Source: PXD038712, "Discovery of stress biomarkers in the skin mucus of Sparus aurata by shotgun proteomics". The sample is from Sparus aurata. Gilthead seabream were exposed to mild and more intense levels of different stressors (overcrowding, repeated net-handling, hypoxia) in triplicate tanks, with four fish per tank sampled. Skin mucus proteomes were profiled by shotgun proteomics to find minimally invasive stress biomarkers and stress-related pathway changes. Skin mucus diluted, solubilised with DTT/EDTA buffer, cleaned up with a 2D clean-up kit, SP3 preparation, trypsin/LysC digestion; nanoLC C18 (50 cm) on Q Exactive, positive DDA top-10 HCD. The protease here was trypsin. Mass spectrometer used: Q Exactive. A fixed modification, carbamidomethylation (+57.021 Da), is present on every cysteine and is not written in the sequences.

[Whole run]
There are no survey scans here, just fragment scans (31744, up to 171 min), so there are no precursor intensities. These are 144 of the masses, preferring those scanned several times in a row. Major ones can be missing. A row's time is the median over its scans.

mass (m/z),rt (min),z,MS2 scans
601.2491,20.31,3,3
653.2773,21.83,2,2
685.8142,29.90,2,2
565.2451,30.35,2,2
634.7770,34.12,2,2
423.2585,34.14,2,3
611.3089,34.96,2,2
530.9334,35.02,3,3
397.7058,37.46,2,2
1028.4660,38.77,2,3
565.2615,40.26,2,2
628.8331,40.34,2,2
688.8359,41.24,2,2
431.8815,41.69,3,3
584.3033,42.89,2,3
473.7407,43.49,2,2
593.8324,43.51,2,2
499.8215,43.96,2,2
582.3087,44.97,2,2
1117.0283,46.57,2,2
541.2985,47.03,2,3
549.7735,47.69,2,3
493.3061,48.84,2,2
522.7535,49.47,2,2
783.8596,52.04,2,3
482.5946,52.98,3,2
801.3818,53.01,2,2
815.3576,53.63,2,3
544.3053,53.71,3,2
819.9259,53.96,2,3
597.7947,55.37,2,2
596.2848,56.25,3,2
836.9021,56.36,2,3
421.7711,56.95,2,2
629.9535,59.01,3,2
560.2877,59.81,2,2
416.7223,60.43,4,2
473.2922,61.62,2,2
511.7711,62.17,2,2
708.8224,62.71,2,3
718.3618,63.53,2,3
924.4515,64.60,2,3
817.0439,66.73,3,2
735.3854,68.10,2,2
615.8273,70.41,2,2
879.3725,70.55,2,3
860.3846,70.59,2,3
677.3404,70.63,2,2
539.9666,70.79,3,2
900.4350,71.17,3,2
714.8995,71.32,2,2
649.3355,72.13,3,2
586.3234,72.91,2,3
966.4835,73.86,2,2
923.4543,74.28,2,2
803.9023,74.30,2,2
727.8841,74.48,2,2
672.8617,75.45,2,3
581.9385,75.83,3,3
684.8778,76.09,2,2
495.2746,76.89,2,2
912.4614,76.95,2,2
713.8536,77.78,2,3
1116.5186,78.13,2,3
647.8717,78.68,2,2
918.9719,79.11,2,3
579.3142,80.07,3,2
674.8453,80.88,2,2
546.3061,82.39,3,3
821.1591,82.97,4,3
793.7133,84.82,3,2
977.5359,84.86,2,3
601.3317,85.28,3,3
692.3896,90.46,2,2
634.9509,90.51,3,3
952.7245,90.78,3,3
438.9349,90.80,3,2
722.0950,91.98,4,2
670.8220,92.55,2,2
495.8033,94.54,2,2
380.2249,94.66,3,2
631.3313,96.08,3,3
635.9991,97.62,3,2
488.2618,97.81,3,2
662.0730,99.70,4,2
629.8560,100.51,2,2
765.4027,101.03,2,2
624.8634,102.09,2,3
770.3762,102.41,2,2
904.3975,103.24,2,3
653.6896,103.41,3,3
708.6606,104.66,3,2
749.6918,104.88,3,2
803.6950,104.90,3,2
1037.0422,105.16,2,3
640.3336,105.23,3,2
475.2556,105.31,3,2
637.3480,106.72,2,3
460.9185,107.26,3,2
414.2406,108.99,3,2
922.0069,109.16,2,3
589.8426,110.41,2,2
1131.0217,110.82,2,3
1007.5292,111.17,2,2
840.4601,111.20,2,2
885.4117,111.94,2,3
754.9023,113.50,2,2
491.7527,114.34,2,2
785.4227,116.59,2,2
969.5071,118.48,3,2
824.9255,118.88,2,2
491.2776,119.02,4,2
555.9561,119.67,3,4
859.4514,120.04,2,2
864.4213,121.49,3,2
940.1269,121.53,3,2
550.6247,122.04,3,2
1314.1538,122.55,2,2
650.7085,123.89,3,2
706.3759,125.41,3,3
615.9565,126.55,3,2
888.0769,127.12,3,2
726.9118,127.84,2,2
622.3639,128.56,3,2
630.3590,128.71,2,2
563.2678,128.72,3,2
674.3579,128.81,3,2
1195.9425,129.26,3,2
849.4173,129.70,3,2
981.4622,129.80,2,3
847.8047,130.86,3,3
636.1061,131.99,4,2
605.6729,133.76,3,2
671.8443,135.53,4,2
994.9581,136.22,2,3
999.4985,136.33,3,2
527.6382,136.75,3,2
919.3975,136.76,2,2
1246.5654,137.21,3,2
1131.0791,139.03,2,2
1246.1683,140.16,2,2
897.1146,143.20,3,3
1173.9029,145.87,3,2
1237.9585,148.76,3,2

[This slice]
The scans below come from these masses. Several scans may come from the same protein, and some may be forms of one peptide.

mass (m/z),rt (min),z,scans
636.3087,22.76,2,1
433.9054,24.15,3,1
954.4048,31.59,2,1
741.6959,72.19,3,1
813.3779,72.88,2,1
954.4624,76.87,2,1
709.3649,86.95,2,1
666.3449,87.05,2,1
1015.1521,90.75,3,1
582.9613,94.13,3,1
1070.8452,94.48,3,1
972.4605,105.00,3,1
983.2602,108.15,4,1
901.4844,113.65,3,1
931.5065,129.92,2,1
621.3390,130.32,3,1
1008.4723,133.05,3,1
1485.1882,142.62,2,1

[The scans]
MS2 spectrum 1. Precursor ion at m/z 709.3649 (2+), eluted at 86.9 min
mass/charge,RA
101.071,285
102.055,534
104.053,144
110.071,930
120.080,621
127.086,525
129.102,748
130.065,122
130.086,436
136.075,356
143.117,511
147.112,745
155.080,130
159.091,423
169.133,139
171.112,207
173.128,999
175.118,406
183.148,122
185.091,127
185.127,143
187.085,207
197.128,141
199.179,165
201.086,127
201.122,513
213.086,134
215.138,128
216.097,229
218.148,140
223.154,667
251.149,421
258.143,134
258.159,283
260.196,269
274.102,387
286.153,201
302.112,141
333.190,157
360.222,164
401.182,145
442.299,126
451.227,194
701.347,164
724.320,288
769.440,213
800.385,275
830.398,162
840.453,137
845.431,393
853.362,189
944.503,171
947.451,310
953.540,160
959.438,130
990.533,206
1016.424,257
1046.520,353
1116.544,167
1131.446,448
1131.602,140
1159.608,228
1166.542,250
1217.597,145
First choice: SLTGDVEQVEAAAK
Match confidence: 99%
Other possibilities: none
Annotated peaks:
imm(Q): 101.071
imm(E): 102.055
y1-H2O: 129.102
y1-NH3: 130.086
y1: 147.112
a2: 173.128
b2: 201.122
y2: 218.148
internal-TGD: 274.102
y4: 360.222
y8: 845.431
y9: 944.503
y11: 1116.544
y12: 1217.597
Further peaks fit a co-eluting peptide: VWDYETGDFER/2 at m/z 708.81, with y1 175.118, b2 286.153, b3 401.182, y3 451.227, y6 724.320, y7 853.362, y8 1016.424, y9 1131.446

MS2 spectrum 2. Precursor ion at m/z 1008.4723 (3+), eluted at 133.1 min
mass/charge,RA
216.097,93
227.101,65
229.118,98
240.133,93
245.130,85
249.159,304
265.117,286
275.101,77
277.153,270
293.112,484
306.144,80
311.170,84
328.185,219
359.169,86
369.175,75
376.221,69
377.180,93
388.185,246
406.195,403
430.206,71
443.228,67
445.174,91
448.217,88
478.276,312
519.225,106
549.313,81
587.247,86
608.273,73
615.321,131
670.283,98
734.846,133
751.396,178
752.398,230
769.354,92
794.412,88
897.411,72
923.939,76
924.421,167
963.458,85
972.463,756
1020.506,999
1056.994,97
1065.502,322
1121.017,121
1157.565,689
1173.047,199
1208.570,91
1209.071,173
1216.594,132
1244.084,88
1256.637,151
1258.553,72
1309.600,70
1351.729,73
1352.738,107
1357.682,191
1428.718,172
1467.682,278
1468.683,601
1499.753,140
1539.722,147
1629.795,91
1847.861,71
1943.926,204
First choice: EYLMAASQWPSMEAATVHPELNGATYR
Match confidence: 99%
Other possibilities: none
Annotated peaks:
internal-SQ: 216.097
internal-PE: 227.101
internal-LM: 245.130
internal-YL-CO: 249.159
a2: 265.117
b2-H2O: 275.101
internal-YL: 277.153
b2: 293.112
b3-H2O: 388.185
b3: 406.195
internal-PSME: 445.174
b4-H2O: 519.225
internal-PSMEAA: 587.247
b5: 608.273
y7: 794.412
y17++: 923.939
y18-H2O++: 963.458
y18++: 972.463
y9: 1020.506
y19-NH3++: 1056.994
y19++: 1065.502
y20-NH3++: 1121.017
y10: 1157.565
y21++: 1173.047
y22++: 1208.570
y22++ 13C: 1209.071
y23++: 1244.084
y11: 1256.637
y24++: 1309.600
y12: 1357.682
y13: 1428.718
y14: 1499.753
y18: 1943.926

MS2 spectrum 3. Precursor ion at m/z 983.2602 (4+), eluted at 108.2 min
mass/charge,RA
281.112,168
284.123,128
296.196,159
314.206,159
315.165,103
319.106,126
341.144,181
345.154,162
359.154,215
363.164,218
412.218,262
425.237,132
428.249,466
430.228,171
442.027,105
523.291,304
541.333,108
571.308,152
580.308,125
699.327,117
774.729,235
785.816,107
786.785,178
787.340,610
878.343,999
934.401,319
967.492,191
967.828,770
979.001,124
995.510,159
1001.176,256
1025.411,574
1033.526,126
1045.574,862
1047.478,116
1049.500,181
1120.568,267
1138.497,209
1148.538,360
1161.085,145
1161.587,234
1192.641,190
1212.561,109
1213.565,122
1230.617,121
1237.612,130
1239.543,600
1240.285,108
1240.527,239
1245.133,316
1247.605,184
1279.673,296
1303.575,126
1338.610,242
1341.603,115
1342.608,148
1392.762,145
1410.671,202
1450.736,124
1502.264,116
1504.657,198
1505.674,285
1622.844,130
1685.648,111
First choice: VLTEQGSTITPADKPAPQDISSATELSFPHQAALPSPK
Match confidence: 90%
Other possibilities: none
Annotated peaks:
internal-PAD: 284.123
b3-H2O: 296.196
b3: 314.206
internal-ADK: 315.165
internal-PQD: 341.144
internal-TEQ: 359.154
internal-PADK: 412.218
b4-H2O: 425.237
y4: 428.249
y10++: 523.291
y5: 541.333
b5: 571.308
internal-PADKPA: 580.308
y28+++: 967.492
precursor-NH3++++: 979.001
y29+++: 1001.176
y10: 1045.574
y33+++: 1120.568
y22++: 1161.085
y22++ 13C: 1161.587
y11: 1192.641
y24++: 1245.133
y12: 1279.673
y13: 1392.762
y28++: 1450.736
y15: 1622.844

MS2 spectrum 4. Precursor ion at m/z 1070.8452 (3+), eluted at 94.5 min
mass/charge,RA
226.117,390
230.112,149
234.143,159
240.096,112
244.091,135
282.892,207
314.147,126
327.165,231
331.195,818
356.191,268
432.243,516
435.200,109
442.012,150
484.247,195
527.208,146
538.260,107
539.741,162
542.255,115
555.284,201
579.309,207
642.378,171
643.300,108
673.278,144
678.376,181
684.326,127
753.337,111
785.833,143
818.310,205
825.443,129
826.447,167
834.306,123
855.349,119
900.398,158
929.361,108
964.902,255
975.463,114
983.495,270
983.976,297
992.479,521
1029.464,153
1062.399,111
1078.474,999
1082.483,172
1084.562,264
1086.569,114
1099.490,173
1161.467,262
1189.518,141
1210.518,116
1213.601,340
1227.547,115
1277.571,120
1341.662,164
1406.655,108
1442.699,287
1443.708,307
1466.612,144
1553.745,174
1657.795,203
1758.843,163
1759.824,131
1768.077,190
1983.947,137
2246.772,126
First choice: NLQQAETQDAQPQTSQTQETSAFVFTPSK
Match confidence: 99%
Other possibilities: none
Annotated peaks:
internal-QP: 226.117
internal-TQ: 230.112
y2: 234.143
internal-QD: 244.091
internal-PQT: 327.165
y3: 331.195
b3: 356.191
y4: 432.243
b4: 484.247
b5-NH3: 538.260
internal-PQTSQ: 542.255
b5: 555.284
y5: 579.309
internal-PQTSQT: 643.300
y6: 678.376
b6: 684.326
y7: 825.443
y18++: 992.479
y10: 1084.562
b10: 1099.490
b11-NH3: 1210.518
y11: 1213.601
b11: 1227.547
y12: 1341.662
y13: 1442.699
y13 13C: 1443.708
y14-NH3: 1553.745
y15: 1657.795
y16: 1758.843
y18: 1983.947

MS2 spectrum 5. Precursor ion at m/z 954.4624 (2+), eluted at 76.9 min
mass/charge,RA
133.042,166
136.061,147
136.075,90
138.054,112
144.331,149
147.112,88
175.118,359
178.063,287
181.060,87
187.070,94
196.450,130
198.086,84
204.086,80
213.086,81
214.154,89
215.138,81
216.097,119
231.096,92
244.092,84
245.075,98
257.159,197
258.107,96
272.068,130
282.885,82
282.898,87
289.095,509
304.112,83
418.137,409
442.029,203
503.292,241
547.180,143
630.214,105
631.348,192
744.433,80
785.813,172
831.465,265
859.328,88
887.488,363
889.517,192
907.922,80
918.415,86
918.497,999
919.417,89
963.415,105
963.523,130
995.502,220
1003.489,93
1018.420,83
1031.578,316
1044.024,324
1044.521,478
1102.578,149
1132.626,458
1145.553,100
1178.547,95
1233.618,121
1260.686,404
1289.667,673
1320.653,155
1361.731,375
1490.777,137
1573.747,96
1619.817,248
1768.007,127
First choice: CQEETQTISSLQSQIR
Match confidence: 99%
Other possibilities: none
Annotated peaks:
a1: 133.042
y1: 175.118
internal-QS-H2O: 198.086
internal-ET-H2O: 213.086
internal-TI: 215.138
internal-QS: 216.097
internal-ET: 231.096
internal-QE: 258.107
b2-NH3: 272.068
b2: 289.095
b3: 418.137
y4: 503.292
b4: 547.180
b5-H2O: 630.214
y5: 631.348
y6: 744.433
y7: 831.465
b7-H2O: 859.328
y8: 918.497
y9: 1031.578
y10: 1132.626
y11: 1260.686
y12: 1361.731
y13: 1490.777
y14: 1619.817

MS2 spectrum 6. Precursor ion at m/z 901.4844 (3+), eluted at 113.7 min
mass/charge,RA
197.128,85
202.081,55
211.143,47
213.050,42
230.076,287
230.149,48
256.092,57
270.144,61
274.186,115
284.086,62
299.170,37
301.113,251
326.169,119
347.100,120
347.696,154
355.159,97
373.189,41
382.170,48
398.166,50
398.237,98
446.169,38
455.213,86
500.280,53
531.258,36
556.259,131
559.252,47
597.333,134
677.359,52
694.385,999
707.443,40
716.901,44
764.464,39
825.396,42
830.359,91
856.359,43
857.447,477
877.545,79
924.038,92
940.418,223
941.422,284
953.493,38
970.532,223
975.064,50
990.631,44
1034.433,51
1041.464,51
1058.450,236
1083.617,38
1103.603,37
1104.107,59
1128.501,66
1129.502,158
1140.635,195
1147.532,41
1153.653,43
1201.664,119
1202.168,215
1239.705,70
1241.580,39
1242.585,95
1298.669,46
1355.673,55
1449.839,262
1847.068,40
First choice: NDAPVEETPATKPIVGIIYPPPEVR
Match confidence: 99%
Other possibilities: none
Annotated peaks:
internal-PV: 197.128
a2: 202.081
internal-PI: 211.143
b2-NH3: 213.050
b2: 230.076
internal-TK: 230.149
internal-TPA: 270.144
y2: 274.186
b3-NH3: 284.086
y5++: 299.170
b3: 301.113
internal-PVE: 326.169
y6++: 347.696
b4: 398.166
internal-PATK: 398.237
internal-PVEE: 455.213
y4: 500.280
internal-PVEET: 556.259
y5: 597.333
y6-NH3: 677.359
y6: 694.385
b8: 856.359
y7: 857.447
y17++: 924.038
y8: 970.532
y9: 1083.617
y20++: 1103.603
y20++ 13C: 1104.107
y10: 1140.635
y22++: 1201.664
y22++ 13C: 1202.168
y11: 1239.705
y13: 1449.839
y17: 1847.068

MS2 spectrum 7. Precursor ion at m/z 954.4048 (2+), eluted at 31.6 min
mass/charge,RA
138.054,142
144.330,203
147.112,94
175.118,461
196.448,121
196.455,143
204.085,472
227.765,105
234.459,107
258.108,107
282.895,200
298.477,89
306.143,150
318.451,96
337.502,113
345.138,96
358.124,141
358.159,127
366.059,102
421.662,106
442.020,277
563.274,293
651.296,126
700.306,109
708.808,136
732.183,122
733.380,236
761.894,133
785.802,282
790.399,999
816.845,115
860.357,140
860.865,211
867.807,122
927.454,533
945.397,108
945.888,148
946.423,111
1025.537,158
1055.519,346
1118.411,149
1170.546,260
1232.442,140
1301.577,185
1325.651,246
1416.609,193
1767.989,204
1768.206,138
First choice: STSSEDMDQHGGLSVSDR
Match confidence: 99%
Other possibilities: none
Annotated peaks:
y1: 175.118
b3-H2O: 258.108
b4-H2O: 345.138
y5: 563.274
y12++: 651.296
y13++: 708.808
y7: 733.380
y8: 790.399
y15++: 816.845
y16++: 860.357
y16++ 13C: 860.865
y9: 927.454
precursor-H2O++: 945.397
precursor-NH3++: 945.888
y10: 1055.519
b10: 1118.411
y11: 1170.546
b12: 1232.442
y12: 1301.577
y13: 1416.609

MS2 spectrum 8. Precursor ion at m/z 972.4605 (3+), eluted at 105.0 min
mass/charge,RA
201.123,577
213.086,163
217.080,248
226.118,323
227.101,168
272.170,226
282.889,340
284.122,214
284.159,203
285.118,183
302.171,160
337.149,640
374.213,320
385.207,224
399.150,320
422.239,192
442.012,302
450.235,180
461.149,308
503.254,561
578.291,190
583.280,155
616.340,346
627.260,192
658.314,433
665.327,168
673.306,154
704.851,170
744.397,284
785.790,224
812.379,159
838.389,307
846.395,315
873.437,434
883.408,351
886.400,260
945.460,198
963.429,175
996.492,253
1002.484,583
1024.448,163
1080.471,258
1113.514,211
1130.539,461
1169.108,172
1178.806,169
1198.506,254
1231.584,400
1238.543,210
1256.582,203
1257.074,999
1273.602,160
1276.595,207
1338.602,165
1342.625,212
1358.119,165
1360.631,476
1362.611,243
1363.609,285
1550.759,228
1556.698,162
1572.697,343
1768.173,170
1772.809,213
First choice: EPQIQSEAISEEDVETQEEQIEQAR
Match confidence: 90%
Other possibilities: none
Annotated peaks:
b2: 227.101
b3-H2O: 337.149
y3: 374.213
b4-H2O: 450.235
internal-SEED: 461.149
y4: 503.254
b5-H2O: 578.291
y5: 616.340
b6-H2O: 665.327
y6: 744.397
b7: 812.379
y7: 873.437
b8: 883.408
b9: 996.492
y8: 1002.484
y9-NH3: 1113.514
y9: 1130.539
y10: 1231.584
y11-H2O: 1342.625
y11: 1360.631
y13-H2O: 1556.698

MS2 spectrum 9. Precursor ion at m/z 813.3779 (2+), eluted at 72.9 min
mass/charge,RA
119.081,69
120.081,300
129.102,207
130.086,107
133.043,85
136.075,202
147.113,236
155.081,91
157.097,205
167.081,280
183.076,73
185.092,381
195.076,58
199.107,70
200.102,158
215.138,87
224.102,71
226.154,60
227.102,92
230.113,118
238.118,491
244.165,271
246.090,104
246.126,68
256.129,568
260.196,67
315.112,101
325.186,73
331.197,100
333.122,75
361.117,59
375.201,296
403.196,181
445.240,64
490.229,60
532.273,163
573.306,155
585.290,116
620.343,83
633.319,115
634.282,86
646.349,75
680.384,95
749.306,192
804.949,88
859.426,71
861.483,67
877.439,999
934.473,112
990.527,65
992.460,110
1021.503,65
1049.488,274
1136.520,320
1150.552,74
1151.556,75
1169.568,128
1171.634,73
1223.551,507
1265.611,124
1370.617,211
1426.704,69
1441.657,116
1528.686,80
First choice: PSAFSSGDPFTSNSPK
Match confidence: 99%
Other possibilities: none
Annotated peaks:
imm(F): 120.081
y1-H2O: 129.102
y1-NH3: 130.086
y1: 147.113
a2: 157.097
b2-H2O: 167.081
b2: 185.092
y2-H2O: 226.154
b3-H2O: 238.118
y2: 244.165
b3: 256.129
y3: 331.197
a4: 375.201
b4: 403.196
y4: 445.240
b5: 490.229
y5: 532.273
y6: 633.319
b7: 634.282
b8: 749.306
y8-H2O: 859.426
y8: 877.439
y9: 992.460
y10: 1049.488
y11: 1136.520
y12: 1223.551
y13: 1370.617
y14: 1441.657
y15: 1528.686

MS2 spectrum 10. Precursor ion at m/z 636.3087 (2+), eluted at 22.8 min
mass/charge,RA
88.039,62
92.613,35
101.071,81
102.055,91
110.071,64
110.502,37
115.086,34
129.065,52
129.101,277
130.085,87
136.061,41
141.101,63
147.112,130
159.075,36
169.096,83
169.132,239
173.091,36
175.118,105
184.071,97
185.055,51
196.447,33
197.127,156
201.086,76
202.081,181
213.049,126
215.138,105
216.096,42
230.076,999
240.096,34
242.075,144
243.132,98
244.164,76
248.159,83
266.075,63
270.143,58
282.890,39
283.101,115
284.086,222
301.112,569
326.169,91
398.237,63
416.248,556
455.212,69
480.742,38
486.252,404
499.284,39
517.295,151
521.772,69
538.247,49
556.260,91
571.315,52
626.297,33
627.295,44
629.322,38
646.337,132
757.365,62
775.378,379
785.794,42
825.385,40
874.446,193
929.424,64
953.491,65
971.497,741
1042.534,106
Compared with scan 6, the neutral mass is about 1430.83 Da lighter. Shared peaks include scan 6's b2 and b3. Moved by the same mass, divided by the ion's charge: scan 6's y17 to 416.248 (y4 here), y22++ to 486.252 (y9++ here).
First choice: NDAPVEETPATK
Match confidence: 99%
Other possibilities: none
Annotated peaks:
imm(D): 88.039
imm(E): 102.055
y1-H2O: 129.101
y1-NH3: 130.085
internal-AP-CO: 141.101
y1: 147.112
internal-AP: 169.096
internal-PV-CO: 169.132
internal-AT: 173.091
internal-PV: 197.127
a2: 202.081
b2-NH3: 213.049
b2: 230.076
y2: 248.159
internal-TPA: 270.143
b3-H2O: 283.101
b3-NH3: 284.086
b3: 301.112
internal-PVE: 326.169
y4-H2O: 398.237
y4: 416.248
internal-PVEE: 455.212
y9++: 486.252
y5-H2O: 499.284
y5: 517.295
y10++: 521.772
internal-PVEET: 556.260
precursor-H2O++: 627.295
y6: 646.337
y7-H2O: 757.365
y7: 775.378
y8: 874.446
y9-H2O: 953.491
y9: 971.497
y10: 1042.534

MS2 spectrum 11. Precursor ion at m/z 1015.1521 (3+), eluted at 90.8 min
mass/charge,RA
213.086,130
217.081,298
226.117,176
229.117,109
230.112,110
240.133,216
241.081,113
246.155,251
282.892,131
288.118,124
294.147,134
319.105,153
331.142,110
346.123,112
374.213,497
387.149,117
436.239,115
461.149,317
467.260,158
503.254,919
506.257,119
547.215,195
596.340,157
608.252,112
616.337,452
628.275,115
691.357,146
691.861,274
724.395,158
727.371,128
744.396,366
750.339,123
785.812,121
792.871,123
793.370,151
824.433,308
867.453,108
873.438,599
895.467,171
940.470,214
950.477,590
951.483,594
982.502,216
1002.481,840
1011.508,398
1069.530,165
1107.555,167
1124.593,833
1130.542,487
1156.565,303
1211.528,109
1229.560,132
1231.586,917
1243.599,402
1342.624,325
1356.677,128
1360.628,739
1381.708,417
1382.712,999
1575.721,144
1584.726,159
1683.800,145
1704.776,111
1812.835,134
Relative to scan 8, this peptide measures about 128.07 Da heavier. The peaks in common include scan 8's y4, y5, y6, y7, y8, y9, y10 and y11. Shifted by that mass: that scan's b7 to 940.470 (b8 here).
First choice: KEPQIQSEAISEEDVETQEEQIEQAR
Match confidence: 99%
Other possibilities: none
Annotated peaks:
internal-SE: 217.081
internal-PQ: 226.117
internal-VE: 229.117
internal-TQ: 230.112
b2-H2O: 240.133
y2: 246.155
internal-SEA: 288.118
internal-SEE: 346.123
y3: 374.213
internal-QEE: 387.149
internal-SEED: 461.149
internal-PQIQ: 467.260
y4: 503.254
b9++: 506.257
b5: 596.340
y5: 616.337
b6: 724.395
y6-NH3: 727.371
y6: 744.396
b14++: 792.871
b14++ 13C: 793.370
y7: 873.438
b8: 940.470
y8: 1002.481
b9: 1011.508
b10-NH3: 1107.555
b10: 1124.593
y9: 1130.542
y10: 1231.586
y11-H2O: 1342.624
y11: 1360.628
b14: 1584.726
b15: 1683.800
b16: 1812.835

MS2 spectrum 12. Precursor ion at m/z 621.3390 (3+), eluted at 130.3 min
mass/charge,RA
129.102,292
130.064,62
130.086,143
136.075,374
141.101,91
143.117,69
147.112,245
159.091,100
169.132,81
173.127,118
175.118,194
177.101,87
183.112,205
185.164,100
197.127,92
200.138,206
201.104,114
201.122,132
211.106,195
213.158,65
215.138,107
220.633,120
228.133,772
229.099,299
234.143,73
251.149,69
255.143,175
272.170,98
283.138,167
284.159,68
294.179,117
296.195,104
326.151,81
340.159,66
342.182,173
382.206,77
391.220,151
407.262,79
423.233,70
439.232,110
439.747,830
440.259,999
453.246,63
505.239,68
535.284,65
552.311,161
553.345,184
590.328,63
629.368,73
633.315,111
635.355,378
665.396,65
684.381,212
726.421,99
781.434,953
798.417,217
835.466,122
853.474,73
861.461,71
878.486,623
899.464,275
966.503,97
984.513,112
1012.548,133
First choice: LGPGQVITSMPPMIPAPR
Match confidence: 99%
Other possibilities: none
Annotated peaks:
a2: 143.117
y1: 175.118
internal-VI-CO: 185.164
internal-IT-H2O: 197.127
internal-QV-CO: 200.138
internal-MP-CO: 201.104
internal-VI: 213.158
internal-IT: 215.138
y4++: 220.633
internal-QV: 228.133
internal-MP: 229.099
y2-NH3: 255.143
y2: 272.170
internal-PGQ: 283.138
internal-MPP: 326.151
internal-GPGQ: 340.159
internal-PMI: 342.182
internal-PGQV: 382.206
y7++: 391.220
y4-NH3: 423.233
internal-PPMI: 439.232
y8++: 439.747
y4: 440.259
b5: 453.246
b6-NH3: 535.284
b6: 552.311
y5: 553.345
b7: 665.396
y6: 684.381
y7: 781.434
b9-H2O: 835.466
b9: 853.474
y8-NH3: 861.461
y8: 878.486
b10-H2O: 966.503
b10: 984.513

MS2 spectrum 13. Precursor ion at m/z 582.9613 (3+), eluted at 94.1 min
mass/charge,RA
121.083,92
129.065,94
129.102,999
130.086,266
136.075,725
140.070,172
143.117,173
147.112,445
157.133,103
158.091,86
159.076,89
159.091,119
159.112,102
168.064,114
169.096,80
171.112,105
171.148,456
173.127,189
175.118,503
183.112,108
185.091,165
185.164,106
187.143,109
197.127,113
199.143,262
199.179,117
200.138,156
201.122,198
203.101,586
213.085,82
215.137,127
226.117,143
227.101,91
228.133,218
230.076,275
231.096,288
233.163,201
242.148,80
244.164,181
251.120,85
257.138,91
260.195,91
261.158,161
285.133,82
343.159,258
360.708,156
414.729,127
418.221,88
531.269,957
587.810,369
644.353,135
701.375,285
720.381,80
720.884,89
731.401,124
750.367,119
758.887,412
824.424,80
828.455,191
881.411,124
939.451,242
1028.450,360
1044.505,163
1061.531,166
First choice: TEDNLIPEDEFLRR
Match confidence: 99%
Other possibilities: none
Annotated peaks:
y1-NH3: 158.091
y1: 175.118
a2: 203.101
b2-H2O: 213.085
b2: 231.096
internal-DNL: 343.159
y5++: 360.708
y6++: 418.221
y8++: 531.269
y9++: 587.810
y10++: 644.353
y11++: 701.375
y12-NH3++: 750.367
y12++: 758.887
y8-NH3: 1044.505
y8: 1061.531

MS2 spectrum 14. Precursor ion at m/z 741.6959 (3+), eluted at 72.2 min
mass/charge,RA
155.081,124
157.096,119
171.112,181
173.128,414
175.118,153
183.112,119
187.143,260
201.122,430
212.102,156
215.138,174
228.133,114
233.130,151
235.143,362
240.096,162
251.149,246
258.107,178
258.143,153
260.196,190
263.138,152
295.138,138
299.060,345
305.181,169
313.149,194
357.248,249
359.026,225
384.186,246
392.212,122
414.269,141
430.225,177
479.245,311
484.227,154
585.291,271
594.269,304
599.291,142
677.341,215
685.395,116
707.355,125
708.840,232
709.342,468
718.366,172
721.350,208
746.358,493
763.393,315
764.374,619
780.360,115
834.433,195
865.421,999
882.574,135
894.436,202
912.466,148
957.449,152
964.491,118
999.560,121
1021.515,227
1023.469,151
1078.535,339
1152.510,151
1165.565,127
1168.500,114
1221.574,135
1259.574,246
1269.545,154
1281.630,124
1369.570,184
First choice: YVAAHGFPNTSGGVTGLDSSTGK
Match confidence: 99%
Other possibilities: none
Annotated peaks:
a2: 235.143
internal-GVT: 258.143
b2: 263.138
internal-PNT-H2O: 295.138
y3: 305.181
internal-PNT: 313.149
y4: 392.212
y5: 479.245
y6: 594.269
b6: 599.291
y7: 707.355
a7: 718.366
b15-H2O++: 721.350
b7: 746.358
y8: 764.374
y9: 865.421
b9: 957.449
y10: 964.491
y11: 1021.515
y12: 1078.535
y13: 1165.565
b13: 1259.574

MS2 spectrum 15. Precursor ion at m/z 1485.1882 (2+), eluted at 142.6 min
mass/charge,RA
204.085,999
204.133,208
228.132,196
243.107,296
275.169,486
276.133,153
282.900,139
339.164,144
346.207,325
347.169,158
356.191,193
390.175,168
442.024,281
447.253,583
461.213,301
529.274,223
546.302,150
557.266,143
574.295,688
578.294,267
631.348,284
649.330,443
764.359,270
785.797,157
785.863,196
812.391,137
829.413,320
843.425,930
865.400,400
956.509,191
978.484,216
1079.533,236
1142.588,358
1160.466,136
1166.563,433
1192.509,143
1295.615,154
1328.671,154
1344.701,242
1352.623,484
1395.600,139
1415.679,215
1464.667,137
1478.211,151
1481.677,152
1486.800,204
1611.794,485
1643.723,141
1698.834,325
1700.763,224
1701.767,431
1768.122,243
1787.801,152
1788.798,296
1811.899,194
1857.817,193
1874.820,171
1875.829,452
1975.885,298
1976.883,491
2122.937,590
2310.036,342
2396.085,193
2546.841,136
First choice: AFQNLSSVFTSSGYQGESTLTDAMTAAGK
Match confidence: 99%
Other possibilities: none
Annotated peaks:
y2: 204.133
internal-NL: 228.132
internal-QN: 243.107
y3: 275.169
internal-FQ: 276.133
y4: 346.207
b3: 347.169
internal-QNL: 356.191
internal-FQN: 390.175
y5: 447.253
b4: 461.213
a5: 546.302
b5-NH3: 557.266
b5: 574.295
y6: 578.294
y7: 649.330
y8: 764.359
b8-H2O: 829.413
y9: 865.400
y10: 978.484
y11: 1079.533
y12: 1166.563
y13: 1295.615
y14: 1352.623
y16: 1643.723
y17: 1700.763
y17 13C: 1701.767
y18: 1787.801
y18 13C: 1788.798
y19-NH3: 1857.817
y19: 1874.820
y20: 1975.885
y20 13C: 1976.883
y21: 2122.937
y24: 2396.085

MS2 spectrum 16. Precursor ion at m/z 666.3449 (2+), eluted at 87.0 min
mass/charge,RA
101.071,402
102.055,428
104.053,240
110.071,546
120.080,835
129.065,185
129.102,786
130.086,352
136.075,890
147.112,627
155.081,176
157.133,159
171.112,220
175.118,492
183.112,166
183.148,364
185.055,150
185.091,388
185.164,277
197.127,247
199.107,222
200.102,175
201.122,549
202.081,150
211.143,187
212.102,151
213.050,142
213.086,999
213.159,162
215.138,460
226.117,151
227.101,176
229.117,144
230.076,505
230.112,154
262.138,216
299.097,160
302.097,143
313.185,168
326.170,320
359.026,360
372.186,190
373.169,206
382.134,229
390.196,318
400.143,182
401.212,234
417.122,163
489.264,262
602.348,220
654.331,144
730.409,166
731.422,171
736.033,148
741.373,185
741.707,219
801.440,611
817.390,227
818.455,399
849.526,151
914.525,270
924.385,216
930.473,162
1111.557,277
First choice: DNSTLAQLVQDK
Match confidence: 99%
Other possibilities: none
Annotated peaks:
imm(Q): 101.071
y1-H2O: 129.102
y1-NH3: 130.086
y1: 147.112
a2: 202.081
b2-NH3: 213.050
b2: 230.076
y2: 262.138
b3-H2O: 299.097
internal-LAQ: 313.185
y3-H2O: 372.186
y3-NH3: 373.169
y3: 390.196
b4-H2O: 400.143
y4: 489.264
y5: 602.348
y6: 730.409
y7: 801.440
y8: 914.525

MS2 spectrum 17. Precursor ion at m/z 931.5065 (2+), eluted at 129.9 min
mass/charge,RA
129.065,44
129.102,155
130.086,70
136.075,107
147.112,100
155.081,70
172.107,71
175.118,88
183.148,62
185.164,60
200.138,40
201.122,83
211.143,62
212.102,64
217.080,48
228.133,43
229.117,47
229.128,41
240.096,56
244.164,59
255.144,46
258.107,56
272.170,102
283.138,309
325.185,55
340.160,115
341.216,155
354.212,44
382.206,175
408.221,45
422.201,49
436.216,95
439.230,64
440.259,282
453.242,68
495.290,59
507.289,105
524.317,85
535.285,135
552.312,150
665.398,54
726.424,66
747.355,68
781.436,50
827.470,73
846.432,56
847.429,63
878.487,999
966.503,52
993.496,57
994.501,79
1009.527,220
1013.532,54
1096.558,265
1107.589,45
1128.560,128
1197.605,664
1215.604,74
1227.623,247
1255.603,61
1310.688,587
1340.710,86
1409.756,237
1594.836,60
The same neutral mass as scan 12, in a different charge state and at about the same time. Shared peaks include scan 12's b5, b6, b7, y1, y2, y4, y7 and y8.
First choice: LGPGQVITSMPPMIPAPR
Match confidence: 99%
Other possibilities: none
Annotated peaks:
internal-GP: 155.081
y1: 175.118
internal-IP-CO: 183.148
internal-QV-CO: 200.138
internal-IP: 211.143
internal-GPG: 212.102
internal-QV: 228.133
y2-NH3: 255.144
y2: 272.170
internal-PGQ: 283.138
b4: 325.185
internal-GPGQ: 340.160
internal-QVI: 341.216
internal-PGQV: 382.206
b5-NH3: 436.216
y4: 440.259
b5: 453.242
internal-PGQVI: 495.290
a6: 524.317
b6-NH3: 535.285
b6: 552.312
b7: 665.398
y7: 781.436
y8: 878.487
b10-H2O: 966.503
y9: 1009.527
y10: 1096.558
y11: 1197.605
y12: 1310.688
y13: 1409.756
y15: 1594.836
Further peaks fit a co-eluting peptide: AFTGFIVDADTPGIQVGR/2 at m/z 932.48, with y7 726.424, y8 827.470, y10 1013.532, y11 1128.560, y12 1227.623, y13 1340.710

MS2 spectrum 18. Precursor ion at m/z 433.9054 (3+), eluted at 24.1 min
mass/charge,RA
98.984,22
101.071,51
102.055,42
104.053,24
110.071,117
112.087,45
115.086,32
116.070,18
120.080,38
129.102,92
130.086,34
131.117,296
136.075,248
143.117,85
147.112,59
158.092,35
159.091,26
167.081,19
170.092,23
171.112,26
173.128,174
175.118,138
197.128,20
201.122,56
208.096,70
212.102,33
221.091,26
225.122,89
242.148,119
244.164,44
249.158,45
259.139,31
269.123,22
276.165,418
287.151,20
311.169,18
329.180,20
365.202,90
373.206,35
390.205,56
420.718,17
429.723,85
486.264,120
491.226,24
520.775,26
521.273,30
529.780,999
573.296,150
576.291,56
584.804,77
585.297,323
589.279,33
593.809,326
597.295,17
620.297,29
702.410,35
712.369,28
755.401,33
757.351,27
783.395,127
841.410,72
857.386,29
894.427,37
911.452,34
First choice: LQSIERPAETR
Match confidence: 99%
Other possibilities: none
Annotated peaks:
imm(Q): 101.071
imm(E): 102.055
imm(R-NH3): 112.087
y1-NH3: 158.092
internal-SI-CO: 173.128
y1: 175.118
internal-SI: 201.122
b2-NH3: 225.122
b2: 242.148
y2-NH3: 259.139
y2: 276.165
y5++: 287.151
b3-H2O: 311.169
b3: 329.180
y6++: 365.202
y7-H2O++: 420.718
y7++: 429.723
y8++: 486.264
y9-H2O++: 520.775
y9-H2O++ 13C: 521.273
y9++: 529.780
y5: 573.296
y10-H2O++: 584.804
y10-NH3++: 585.297
y10++: 593.809
y6-NH3: 712.369
y7-NH3: 841.410

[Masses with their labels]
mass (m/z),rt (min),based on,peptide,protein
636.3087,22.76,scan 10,NDAPVEETPATK,SF3A1
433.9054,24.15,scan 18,LQSIERPAETR,LIM domain and actin-binding protein 1-like (A0A671YEX2)
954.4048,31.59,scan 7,STSSEDMDQHGGLSVSDR,LIM domain and actin-binding protein 1-like (A0A671YEX2)
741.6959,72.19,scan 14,YVAAHGFPNTSGGVTGLDSSTGK,VPS72
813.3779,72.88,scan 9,PSAFSSGDPFTSNSPK,Epidermal growth factor receptor substrate 15-like 1 (A0A671YVW7)
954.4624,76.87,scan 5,CQEETQTISSLQSQIR,Epidermal growth factor receptor substrate 15-like 1 (A0A671YVW7)
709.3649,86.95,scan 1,SLTGDVEQVEAAAK,CPSF3
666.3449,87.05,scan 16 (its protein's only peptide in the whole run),DNSTLAQLVQDK,STXBP1 (rests on one peptide)
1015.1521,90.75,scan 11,KEPQIQSEAISEEDVETQEEQIEQAR,LIM domain and actin-binding protein 1-like (A0A671YEX2)
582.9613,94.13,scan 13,TEDNLIPEDEFLRR,SF3A1
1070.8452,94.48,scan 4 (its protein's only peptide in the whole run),NLQQAETQDAQPQTSQTQETSAFVFTPSK,c20h8orf33 (rests on one peptide)
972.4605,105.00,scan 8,EPQIQSEAISEEDVETQEEQIEQAR,LIM domain and actin-binding protein 1-like (A0A671YEX2)
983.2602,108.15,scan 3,VLTEQGSTITPADKPAPQDISSATELSFPHQAALPSPK,Zgc:85932 (A0A671WES0)
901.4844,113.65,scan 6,NDAPVEETPATKPIVGIIYPPPEVR,SF3A1
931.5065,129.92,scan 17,LGPGQVITSMPPMIPAPR,SF3A1
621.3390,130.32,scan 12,LGPGQVITSMPPMIPAPR,SF3A1
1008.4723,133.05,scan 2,EYLMAASQWPSMEAATVHPELNGATYR,ctbp1
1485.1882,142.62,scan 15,AFQNLSSVFTSSGYQGESTLTDAMTAAGK,SNX9

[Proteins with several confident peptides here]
- Scans 5 and 9: 2 peptides of Epidermal growth factor receptor substrate 15-like 1 (LOC115572394, A0A671YVW7). These scans cover residues 504-519 and 715-730 of its 838 residues.
- Scans 6, 10, 12, 13 and 17: 4 peptides of Splicing factor 3A subunit 1 (SF3A1, A0A671UT06). These scans cover residues 17-41, 598-615 and 677-690 of its 783 residues.
- Scans 7, 8, 11 and 18: 4 peptides of LIM domain and actin-binding protein 1-like (LOC115584052, A0A671YEX2). These scans cover residues 205-222, 428-438 and 565-590 of its 668 residues.